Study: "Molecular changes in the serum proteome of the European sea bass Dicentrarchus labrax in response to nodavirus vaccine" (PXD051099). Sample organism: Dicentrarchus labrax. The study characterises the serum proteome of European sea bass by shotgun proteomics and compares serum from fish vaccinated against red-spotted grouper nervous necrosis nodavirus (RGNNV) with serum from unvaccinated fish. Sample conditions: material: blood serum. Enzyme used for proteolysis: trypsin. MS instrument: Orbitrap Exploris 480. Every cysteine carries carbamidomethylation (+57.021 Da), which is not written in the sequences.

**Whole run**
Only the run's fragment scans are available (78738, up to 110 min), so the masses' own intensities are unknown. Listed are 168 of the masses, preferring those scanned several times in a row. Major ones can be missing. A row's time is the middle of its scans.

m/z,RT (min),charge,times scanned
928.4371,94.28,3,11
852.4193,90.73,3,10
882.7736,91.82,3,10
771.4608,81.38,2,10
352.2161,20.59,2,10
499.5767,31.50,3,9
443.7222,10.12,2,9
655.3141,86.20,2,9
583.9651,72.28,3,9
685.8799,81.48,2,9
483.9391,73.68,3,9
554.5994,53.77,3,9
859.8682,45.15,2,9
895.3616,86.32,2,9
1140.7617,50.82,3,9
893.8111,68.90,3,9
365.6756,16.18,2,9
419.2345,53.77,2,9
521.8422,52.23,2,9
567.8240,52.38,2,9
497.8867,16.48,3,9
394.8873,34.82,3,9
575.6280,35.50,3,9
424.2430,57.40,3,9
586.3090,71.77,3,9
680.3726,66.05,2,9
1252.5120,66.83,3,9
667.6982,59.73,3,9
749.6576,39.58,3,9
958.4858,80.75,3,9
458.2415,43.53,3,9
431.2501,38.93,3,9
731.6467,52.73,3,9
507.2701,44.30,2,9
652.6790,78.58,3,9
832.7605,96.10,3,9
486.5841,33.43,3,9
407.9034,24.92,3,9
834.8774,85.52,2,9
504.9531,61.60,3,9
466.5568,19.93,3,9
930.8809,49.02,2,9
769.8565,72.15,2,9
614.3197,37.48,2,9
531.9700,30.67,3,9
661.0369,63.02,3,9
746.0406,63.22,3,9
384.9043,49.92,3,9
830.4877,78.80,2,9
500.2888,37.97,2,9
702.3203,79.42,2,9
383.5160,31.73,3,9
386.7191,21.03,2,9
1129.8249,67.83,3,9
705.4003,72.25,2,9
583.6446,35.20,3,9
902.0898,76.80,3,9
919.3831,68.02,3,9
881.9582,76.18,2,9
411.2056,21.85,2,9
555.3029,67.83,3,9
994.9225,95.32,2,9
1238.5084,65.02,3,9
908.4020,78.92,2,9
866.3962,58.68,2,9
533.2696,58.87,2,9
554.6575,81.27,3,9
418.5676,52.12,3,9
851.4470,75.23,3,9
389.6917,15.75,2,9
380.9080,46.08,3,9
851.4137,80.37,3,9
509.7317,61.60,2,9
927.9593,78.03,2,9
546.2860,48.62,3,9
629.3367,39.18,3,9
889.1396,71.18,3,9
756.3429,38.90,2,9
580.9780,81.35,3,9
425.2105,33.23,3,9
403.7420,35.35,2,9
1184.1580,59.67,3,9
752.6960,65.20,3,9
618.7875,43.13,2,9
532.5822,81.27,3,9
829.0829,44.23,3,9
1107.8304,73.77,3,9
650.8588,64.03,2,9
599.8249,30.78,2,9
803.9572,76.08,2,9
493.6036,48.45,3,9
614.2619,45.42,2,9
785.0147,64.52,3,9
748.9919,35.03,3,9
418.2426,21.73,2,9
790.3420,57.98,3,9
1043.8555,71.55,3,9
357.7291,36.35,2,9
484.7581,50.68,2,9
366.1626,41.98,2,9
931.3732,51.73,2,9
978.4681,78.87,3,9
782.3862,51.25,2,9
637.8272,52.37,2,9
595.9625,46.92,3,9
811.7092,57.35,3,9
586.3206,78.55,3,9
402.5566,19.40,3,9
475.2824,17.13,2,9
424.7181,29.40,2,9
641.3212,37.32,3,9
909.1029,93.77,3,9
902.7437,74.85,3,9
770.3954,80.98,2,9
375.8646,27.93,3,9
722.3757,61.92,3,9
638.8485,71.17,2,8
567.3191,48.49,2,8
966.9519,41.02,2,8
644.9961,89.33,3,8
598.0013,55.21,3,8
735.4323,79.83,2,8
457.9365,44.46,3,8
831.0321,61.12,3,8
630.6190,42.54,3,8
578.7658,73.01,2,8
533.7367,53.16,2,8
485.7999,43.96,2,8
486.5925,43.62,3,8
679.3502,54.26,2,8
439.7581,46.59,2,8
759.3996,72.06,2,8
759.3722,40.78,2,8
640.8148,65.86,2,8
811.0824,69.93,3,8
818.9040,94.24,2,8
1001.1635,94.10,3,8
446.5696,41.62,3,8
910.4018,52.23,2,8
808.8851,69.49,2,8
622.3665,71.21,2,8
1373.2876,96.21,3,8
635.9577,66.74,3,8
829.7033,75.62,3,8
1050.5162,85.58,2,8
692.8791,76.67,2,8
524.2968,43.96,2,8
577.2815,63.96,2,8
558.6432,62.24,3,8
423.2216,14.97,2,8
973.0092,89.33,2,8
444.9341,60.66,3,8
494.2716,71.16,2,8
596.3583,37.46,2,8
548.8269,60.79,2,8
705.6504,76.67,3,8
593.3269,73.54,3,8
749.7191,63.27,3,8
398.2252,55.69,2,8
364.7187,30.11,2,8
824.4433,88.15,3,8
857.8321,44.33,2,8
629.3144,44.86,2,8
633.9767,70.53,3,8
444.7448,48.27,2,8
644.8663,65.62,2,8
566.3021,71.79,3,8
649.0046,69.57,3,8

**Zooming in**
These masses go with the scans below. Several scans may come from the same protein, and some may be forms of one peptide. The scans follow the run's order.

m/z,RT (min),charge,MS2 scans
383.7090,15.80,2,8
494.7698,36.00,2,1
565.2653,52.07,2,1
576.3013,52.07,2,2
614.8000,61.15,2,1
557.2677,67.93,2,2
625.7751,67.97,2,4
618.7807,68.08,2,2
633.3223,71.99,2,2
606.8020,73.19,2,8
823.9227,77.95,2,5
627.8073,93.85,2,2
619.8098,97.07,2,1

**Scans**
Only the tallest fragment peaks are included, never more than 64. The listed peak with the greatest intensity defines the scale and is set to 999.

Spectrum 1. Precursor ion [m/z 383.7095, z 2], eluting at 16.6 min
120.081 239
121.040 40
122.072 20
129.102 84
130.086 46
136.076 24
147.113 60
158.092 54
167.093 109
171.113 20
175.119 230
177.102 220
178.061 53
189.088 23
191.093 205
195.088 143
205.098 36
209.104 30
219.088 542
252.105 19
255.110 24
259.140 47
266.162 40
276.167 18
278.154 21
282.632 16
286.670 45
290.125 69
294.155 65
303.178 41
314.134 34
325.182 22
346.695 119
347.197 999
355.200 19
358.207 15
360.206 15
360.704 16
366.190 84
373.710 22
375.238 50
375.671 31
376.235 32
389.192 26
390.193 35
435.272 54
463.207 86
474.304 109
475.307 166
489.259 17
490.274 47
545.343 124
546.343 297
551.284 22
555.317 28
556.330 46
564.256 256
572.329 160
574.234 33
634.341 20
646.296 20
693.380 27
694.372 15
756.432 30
Best hit: KSSSVMK
Posterior probability: 0.55
From: Serine/threonine-protein kinase (A0A8P4KND8), if the peptide is right
Assigned peaks: 129.10 -> y1-18; 147.11 -> y1; 130.09 -> y1-17; 390.19 -> b4; 551.28 -> y5; 278.15 -> y2; 489.26 -> b5

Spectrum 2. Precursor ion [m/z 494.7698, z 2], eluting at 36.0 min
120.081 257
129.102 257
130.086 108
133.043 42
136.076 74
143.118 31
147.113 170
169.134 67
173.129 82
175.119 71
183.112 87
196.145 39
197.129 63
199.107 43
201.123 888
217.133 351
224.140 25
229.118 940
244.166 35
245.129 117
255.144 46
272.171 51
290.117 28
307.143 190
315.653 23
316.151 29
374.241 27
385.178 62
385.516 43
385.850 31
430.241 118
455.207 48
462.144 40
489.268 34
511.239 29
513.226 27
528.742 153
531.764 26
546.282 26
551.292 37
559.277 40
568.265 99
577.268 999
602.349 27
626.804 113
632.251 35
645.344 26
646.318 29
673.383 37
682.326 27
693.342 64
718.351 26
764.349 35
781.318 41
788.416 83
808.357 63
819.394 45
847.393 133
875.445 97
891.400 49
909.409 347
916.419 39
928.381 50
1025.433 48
Best hit: LSDAIDNIK
Posterior probability: 0.99
From: Apolipoprotein A-II (apoa2, A0A8C4DAE6)
Assigned peaks: 201.12 -> b2; 129.10 -> y1-18; 147.11 -> y1; 130.09 -> y1-17; 875.45 -> y8; 183.11 -> b2-18; 788.42 -> y7; 173.13 -> a2; 673.38 -> y6; 489.27 -> y4; 316.15 -> b3; 602.35 -> y5; 374.24 -> y3

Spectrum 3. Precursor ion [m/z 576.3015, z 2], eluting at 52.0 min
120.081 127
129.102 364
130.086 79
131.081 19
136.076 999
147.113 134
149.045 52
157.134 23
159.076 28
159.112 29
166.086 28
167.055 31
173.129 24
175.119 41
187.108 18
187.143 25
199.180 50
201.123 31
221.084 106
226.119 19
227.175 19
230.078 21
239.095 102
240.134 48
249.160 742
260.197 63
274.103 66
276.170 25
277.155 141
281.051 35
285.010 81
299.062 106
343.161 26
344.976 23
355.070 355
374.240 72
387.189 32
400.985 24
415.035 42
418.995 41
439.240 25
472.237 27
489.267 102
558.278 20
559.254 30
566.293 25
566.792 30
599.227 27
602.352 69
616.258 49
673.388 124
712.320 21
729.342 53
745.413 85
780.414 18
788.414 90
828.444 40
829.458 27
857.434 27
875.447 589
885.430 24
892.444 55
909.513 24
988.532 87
Relative to scan 2, this peptide measures about 163.06 Da heavier. The peaks in common include scan 2's y1, y3, y4, y5, y6, y7 and y8.
Best hit: YLSDAIDNIK
Posterior probability: 0.99
From: Apolipoprotein A-II (apoa2, A0A8C4DAE6)
Assigned peaks: 136.08 -> imm Y; 249.16 -> a2; 875.45 -> y8; 129.10 -> y1-18; 277.16 -> b2; 147.11 -> y1; 673.39 -> y6; 489.27 -> y4; 788.41 -> y7; 988.53 -> y9; 130.09 -> y1-17; 374.24 -> y3; 602.35 -> y5; 274.10 -> int SDA; 260.20 -> y2; 387.19 -> int LSDA; 201.12 -> int LS; 472.24 -> y4-17; 857.43 -> y8-18; 343.16 -> int IDN; 173.13 -> int LS-28; 230.08 -> int DN

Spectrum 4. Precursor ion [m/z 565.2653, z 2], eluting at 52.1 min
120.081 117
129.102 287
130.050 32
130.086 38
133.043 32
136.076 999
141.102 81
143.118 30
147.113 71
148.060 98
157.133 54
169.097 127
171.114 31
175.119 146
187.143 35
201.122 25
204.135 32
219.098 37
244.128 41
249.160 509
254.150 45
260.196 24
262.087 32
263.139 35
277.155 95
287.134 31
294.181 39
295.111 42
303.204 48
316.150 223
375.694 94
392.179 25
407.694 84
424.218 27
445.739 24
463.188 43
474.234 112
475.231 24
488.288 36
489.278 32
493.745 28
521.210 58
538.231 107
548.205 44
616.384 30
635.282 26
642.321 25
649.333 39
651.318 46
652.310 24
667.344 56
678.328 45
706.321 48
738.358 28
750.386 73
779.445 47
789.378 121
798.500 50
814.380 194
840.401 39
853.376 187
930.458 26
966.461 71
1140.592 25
Best hit: YLDKFM[+15.9949]PAE
Posterior probability: 0.99
From: Apolipoprotein A-II (apoa2, A0A8C4DAE6)
Assigned peaks: 136.08 -> imm Y; 249.16 -> a2; 316.15 -> y3; 814.38 -> b6; 853.38 -> y7; 169.10 -> int PA; 789.38 -> y7-64; 120.08 -> imm F; 538.23 -> int DKFM[+15.9949]; 148.06 -> y1; 277.16 -> b2; 407.69 -> b6^2+; 141.10 -> int PA-28; 750.39 -> b6-64; 966.46 -> y8; 667.34 -> b5; 463.19 -> y4; 295.11 -> int FM[+15.9949]; 244.13 -> int DK; 649.33 -> b5-18; 219.10 -> y2; 130.05 -> y1-18; 392.18 -> b3

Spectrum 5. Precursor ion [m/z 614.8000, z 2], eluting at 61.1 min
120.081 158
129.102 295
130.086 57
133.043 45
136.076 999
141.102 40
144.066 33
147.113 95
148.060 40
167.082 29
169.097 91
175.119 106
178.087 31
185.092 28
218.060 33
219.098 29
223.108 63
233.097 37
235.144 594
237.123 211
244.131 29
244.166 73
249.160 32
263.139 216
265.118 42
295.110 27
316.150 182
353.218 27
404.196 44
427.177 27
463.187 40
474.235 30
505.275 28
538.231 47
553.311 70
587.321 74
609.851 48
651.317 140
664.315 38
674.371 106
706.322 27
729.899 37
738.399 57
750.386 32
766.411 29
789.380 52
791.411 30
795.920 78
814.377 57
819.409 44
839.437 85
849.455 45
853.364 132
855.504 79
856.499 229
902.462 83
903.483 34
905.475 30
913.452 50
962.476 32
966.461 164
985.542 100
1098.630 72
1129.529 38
Compared with scan 4, the neutral mass is about 99.07 Da heavier. Recurring here: scan 4's y1, y2, y3, y4, y7 and y8. Moved by the same mass: that scan's b5 to 766.41 (b6 here), b6 to 913.45 (b7 here).
Best hit: VYLDKFM[+15.9949]PAE
Posterior probability: 0.99
From: Apolipoprotein A-II (apoa2, A0A8C4DAE6)
Assigned peaks: 136.08 -> imm Y; 235.14 -> a2; 263.14 -> b2; 316.15 -> y3; 966.46 -> y8; 120.08 -> imm F; 853.36 -> y7; 169.10 -> int PA; 902.46 -> y8-64; 789.38 -> y7-64; 913.45 -> b7; 538.23 -> int DKFM[+15.9949]; 849.46 -> b7-64; 141.10 -> int PA-28; 463.19 -> y4; 148.06 -> y1; 1129.53 -> y9; 219.10 -> y2; 766.41 -> b6; 244.13 -> int DK; 295.11 -> int FM[+15.9949]

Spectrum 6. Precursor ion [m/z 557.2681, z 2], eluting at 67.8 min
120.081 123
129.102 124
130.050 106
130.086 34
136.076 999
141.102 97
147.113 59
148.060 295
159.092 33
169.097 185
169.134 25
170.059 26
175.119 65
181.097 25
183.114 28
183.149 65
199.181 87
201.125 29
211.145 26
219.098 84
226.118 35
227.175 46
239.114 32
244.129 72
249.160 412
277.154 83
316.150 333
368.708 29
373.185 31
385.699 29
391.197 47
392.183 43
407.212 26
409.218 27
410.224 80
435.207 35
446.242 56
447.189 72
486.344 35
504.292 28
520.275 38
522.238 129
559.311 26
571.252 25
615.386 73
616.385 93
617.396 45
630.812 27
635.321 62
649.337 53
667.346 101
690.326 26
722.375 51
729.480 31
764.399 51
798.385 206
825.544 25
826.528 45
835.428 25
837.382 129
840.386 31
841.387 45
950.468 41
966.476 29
Relative to scan 4, the neutral mass is about 15.99 Da lighter. Shared peaks include that scan's b2, b3, b5, y1, y2 and y3. Shifted by that mass: scan 4's b6 to 798.39, y4 to 447.19, y7 to 837.38, y8 to 950.47.
Best hit: YLDKFMPAE
Posterior probability: 0.99
From: Apolipoprotein A-II (apoa2, A0A8C4DAE6)
Assigned peaks: 136.08 -> imm Y; 249.16 -> a2; 316.15 -> y3; 148.06 -> y1; 798.39 -> b6; 169.10 -> int PA; 837.38 -> y7; 522.24 -> int DKFM; 120.08 -> imm F; 130.05 -> y1-18; 667.35 -> b5; 141.10 -> int PA-28; 219.10 -> y2; 277.15 -> b2; 447.19 -> y4; 244.13 -> int DK; 649.34 -> b5-18; 391.20 -> int DKF; 392.18 -> b3; 950.47 -> y8; 520.28 -> b4; 966.48 -> b8; 407.21 -> int KFM

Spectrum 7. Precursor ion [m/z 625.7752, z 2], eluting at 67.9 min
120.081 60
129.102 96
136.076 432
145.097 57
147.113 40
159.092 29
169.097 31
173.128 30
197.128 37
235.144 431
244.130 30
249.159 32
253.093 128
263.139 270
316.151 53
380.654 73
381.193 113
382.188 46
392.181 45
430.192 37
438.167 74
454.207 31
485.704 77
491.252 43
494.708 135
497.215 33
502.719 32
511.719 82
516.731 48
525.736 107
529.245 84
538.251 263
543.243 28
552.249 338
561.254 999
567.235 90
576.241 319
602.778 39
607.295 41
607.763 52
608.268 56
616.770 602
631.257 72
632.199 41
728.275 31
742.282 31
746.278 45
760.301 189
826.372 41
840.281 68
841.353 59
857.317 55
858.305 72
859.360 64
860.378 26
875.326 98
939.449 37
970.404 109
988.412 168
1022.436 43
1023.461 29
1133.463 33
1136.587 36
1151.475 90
Best hit: none found

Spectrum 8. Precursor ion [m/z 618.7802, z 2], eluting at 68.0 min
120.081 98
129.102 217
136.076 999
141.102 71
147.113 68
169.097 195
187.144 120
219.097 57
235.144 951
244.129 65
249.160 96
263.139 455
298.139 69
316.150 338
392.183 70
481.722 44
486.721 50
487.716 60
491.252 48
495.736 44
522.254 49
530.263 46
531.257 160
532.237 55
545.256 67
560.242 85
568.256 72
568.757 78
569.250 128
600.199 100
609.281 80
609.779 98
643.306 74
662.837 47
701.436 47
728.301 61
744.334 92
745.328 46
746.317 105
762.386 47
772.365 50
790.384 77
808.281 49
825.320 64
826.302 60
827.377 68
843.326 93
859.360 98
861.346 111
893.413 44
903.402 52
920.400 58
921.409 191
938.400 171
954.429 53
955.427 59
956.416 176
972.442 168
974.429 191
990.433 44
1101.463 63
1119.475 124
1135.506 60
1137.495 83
Best hit: not identified

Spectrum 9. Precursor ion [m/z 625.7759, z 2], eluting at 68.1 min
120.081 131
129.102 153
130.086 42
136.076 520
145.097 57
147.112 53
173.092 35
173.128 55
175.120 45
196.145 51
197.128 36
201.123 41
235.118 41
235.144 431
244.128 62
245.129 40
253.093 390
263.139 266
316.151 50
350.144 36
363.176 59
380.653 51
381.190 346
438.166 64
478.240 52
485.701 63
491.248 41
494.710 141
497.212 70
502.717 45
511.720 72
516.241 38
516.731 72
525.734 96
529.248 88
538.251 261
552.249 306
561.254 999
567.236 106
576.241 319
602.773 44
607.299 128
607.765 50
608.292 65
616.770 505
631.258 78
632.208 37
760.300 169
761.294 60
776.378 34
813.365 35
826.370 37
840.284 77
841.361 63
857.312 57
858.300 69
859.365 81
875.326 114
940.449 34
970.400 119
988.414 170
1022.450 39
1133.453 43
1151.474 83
Best hit: no peptide assigned

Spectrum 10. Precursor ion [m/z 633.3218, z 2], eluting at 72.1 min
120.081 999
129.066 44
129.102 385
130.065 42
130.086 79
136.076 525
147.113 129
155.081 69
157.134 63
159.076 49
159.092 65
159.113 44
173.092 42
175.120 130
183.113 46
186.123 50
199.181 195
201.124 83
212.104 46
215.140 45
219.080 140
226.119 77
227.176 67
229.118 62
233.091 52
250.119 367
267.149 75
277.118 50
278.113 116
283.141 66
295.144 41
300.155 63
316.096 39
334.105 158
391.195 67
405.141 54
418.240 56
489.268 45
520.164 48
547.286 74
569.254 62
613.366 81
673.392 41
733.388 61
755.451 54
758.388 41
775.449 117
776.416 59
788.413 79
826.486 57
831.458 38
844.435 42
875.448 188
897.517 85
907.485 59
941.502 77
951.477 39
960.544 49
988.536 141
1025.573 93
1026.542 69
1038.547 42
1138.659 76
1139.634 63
Relative to scan 3, the neutral mass is about 114.04 Da heavier. Recurring here: that scan's y1, y4, y6, y7, y8 and y9. Shifted by that mass: that scan's b2 to 391.20 (b3 here).
Best hit: NYLSDAIDNIK
Posterior probability: 0.99
From: Apolipoprotein A-II (apoa2, A0A8C4DAE6)
Assigned peaks: 136.08 -> imm Y; 129.10 -> y1-18; 250.12 -> a2; 875.45 -> y8; 988.54 -> y9; 147.11 -> y1; 278.11 -> b2; 130.09 -> y1-17; 788.41 -> y7; 391.20 -> b3; 300.16 -> int DAI; 489.27 -> y4; 673.39 -> y6

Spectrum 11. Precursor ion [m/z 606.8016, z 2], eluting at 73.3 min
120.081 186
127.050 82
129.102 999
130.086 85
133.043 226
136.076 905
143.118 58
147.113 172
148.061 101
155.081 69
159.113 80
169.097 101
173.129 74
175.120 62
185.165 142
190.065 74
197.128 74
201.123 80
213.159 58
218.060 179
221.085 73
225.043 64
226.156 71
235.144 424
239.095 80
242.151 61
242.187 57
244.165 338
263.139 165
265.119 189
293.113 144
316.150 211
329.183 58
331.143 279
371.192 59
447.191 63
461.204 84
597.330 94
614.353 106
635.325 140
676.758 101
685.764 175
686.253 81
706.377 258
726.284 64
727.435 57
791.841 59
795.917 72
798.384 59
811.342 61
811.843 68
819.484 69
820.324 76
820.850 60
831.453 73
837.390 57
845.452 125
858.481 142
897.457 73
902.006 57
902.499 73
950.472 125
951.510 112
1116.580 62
Relative to scan 5, this peptide measures about 16.00 Da lighter. Shared peaks include that scan's b2, y1 and y3. Moved by the same mass: that scan's b7 to 897.46, y4 to 447.19, y8 to 950.47.
Best hit: VYLDKFMPAE
Posterior probability: 0.99
From: Apolipoprotein A-II (apoa2, A0A8C4DAE6)
Assigned peaks: 136.08 -> imm Y; 235.14 -> a2; 316.15 -> y3; 120.08 -> imm F; 263.14 -> b2; 950.47 -> y8; 148.06 -> y1; 897.46 -> b7; 447.19 -> y4; 837.39 -> y7

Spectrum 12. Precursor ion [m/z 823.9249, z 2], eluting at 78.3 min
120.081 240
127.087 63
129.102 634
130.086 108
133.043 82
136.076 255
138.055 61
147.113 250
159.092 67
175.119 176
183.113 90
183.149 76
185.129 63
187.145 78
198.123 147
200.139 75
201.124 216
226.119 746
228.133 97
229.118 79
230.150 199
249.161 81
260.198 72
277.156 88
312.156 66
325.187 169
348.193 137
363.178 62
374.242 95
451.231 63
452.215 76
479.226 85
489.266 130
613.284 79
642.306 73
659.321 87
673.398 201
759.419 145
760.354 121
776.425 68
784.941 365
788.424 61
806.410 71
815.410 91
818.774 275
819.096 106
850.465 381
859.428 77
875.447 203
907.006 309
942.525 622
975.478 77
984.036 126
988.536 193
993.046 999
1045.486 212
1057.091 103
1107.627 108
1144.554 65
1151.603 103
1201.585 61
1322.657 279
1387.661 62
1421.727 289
Compared with scan 10, the neutral mass is about 381.21 Da heavier. Recurring here: scan 10's y1, y4, y6, y7, y8 and y9. Shifted by that mass: scan 10's b2 to 659.32 (b6 here).
Best hit: PQVGNYLSDAIDNIK
Posterior probability: 0.99
From: Apolipoprotein A-II (apoa2, A0A8C4DAE6)
Assigned peaks: 226.12 -> b2; 129.10 -> y1-18; 1421.73 -> y13; 1322.66 -> y12; 136.08 -> imm Y; 147.11 -> y1; 1045.49 -> b10; 875.45 -> y8; 673.40 -> y6; 988.54 -> y9; 325.19 -> b3; 198.12 -> a2; 489.27 -> y4; 130.09 -> y1-17; 1151.60 -> y10; 374.24 -> y3; 815.41 -> prec-17^2+; 659.32 -> b6; 479.23 -> b5-17; 859.43 -> b8; 260.20 -> y2; 1387.66 -> b13; 788.42 -> y7

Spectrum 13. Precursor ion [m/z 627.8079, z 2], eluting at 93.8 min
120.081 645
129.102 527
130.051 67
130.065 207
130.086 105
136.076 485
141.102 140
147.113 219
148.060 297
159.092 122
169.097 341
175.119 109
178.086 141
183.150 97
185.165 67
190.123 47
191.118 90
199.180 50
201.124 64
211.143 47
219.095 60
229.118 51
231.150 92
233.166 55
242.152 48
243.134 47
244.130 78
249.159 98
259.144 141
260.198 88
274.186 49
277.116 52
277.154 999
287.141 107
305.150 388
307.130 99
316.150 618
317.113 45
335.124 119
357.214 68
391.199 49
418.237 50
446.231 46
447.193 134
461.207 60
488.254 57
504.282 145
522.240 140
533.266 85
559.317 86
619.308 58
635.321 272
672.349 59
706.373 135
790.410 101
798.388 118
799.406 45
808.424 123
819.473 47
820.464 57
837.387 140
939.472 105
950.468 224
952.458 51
Relative to scan 11, the neutral mass is about 42.01 Da heavier. The peaks in common include that scan's y1, y3, y4, y7 and y8. Shifted by that mass: scan 11's b2 to 305.15, b7 to 939.47.
Best hit: [+42.0106]-VYLDKFMPAE
Posterior probability: 0.85
From: Apolipoprotein A-II (apoa2, A0A8C4DAE6)
Assigned peaks: 277.15 -> a2; 120.08 -> imm F; 316.15 -> y3; 136.08 -> imm Y; 305.15 -> b2; 169.10 -> int PA; 148.06 -> y1; 950.47 -> y8; 504.28 -> int LDKF; 522.24 -> int DKFM; 141.10 -> int PA-28; 837.39 -> y7; 447.19 -> y4; 808.42 -> b6; 287.14 -> b2-18; 939.47 -> b7; 790.41 -> b6-18; 533.27 -> b4; 244.13 -> int DK; 357.21 -> int LDK; 130.05 -> y1-18; 201.12 -> int LD-28; 219.10 -> y2; 229.12 -> int LD; 418.24 -> b3; 391.20 -> int DKF

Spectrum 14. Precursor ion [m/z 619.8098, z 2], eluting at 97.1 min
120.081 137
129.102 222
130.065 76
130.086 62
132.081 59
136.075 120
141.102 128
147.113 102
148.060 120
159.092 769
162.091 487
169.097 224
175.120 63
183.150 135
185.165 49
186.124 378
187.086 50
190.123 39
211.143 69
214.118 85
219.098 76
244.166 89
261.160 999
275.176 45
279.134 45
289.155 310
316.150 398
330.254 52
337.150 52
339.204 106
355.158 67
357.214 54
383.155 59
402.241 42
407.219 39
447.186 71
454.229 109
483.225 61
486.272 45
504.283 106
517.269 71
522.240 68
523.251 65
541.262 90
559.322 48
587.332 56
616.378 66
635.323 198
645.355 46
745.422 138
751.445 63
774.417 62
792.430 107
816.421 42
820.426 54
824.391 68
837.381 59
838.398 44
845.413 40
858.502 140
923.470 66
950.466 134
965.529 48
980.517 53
Against scan 11, this peptide measures about 26.02 Da heavier. Recurring here: that scan's y1, y3, y4, y7 and y8. Moved by the same mass: scan 11's b2 to 289.16, b7 to 923.47.
Best hit: [+26.0157]-VYLDKFMPAE
Posterior probability: 0.85
From: Apolipoprotein A-II (apoa2, A0A8C4DAE6)
Assigned peaks: 261.16 -> a2; 316.15 -> y3; 289.16 -> b2; 120.08 -> imm F; 950.47 -> y8; 148.06 -> y1; 136.08 -> imm Y; 792.43 -> b6; 504.28 -> int LDKF; 219.10 -> y2; 447.19 -> y4; 517.27 -> b4; 522.24 -> int DKFM; 923.47 -> b7; 774.42 -> b6-18; 837.38 -> y7; 357.21 -> int LDK; 645.36 -> b5; 402.24 -> b3

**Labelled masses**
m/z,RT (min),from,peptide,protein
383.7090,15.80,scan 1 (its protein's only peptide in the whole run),KSSSVMK (uncertain),"Serine/threonine-protein kinase (A0A8P4KND8), if the peptide is right (rests on one peptide)"
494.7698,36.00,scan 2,LSDAIDNIK,apoa2
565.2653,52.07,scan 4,YLDKFM[+15.9949]PAE,apoa2
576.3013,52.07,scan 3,YLSDAIDNIK,apoa2
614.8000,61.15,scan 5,VYLDKFM[+15.9949]PAE,apoa2
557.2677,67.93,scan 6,YLDKFMPAE,apoa2
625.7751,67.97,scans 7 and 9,unassigned,-
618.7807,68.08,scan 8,unassigned,-
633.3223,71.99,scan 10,NYLSDAIDNIK,apoa2
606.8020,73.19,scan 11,VYLDKFMPAE,apoa2
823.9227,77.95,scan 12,PQVGNYLSDAIDNIK,apoa2
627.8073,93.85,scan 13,[+42.0106]-VYLDKFMPAE,apoa2
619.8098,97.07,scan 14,[+26.0157]-VYLDKFMPAE,apoa2

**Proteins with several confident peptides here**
- Scans 2, 3, 4, 5, 6, 10, 11, 12, 13 and 14: 6 peptides of Apolipoprotein A-II (apoa2, A0A8C4DAE6). These scans cover residues 119-143 of its 143 residues.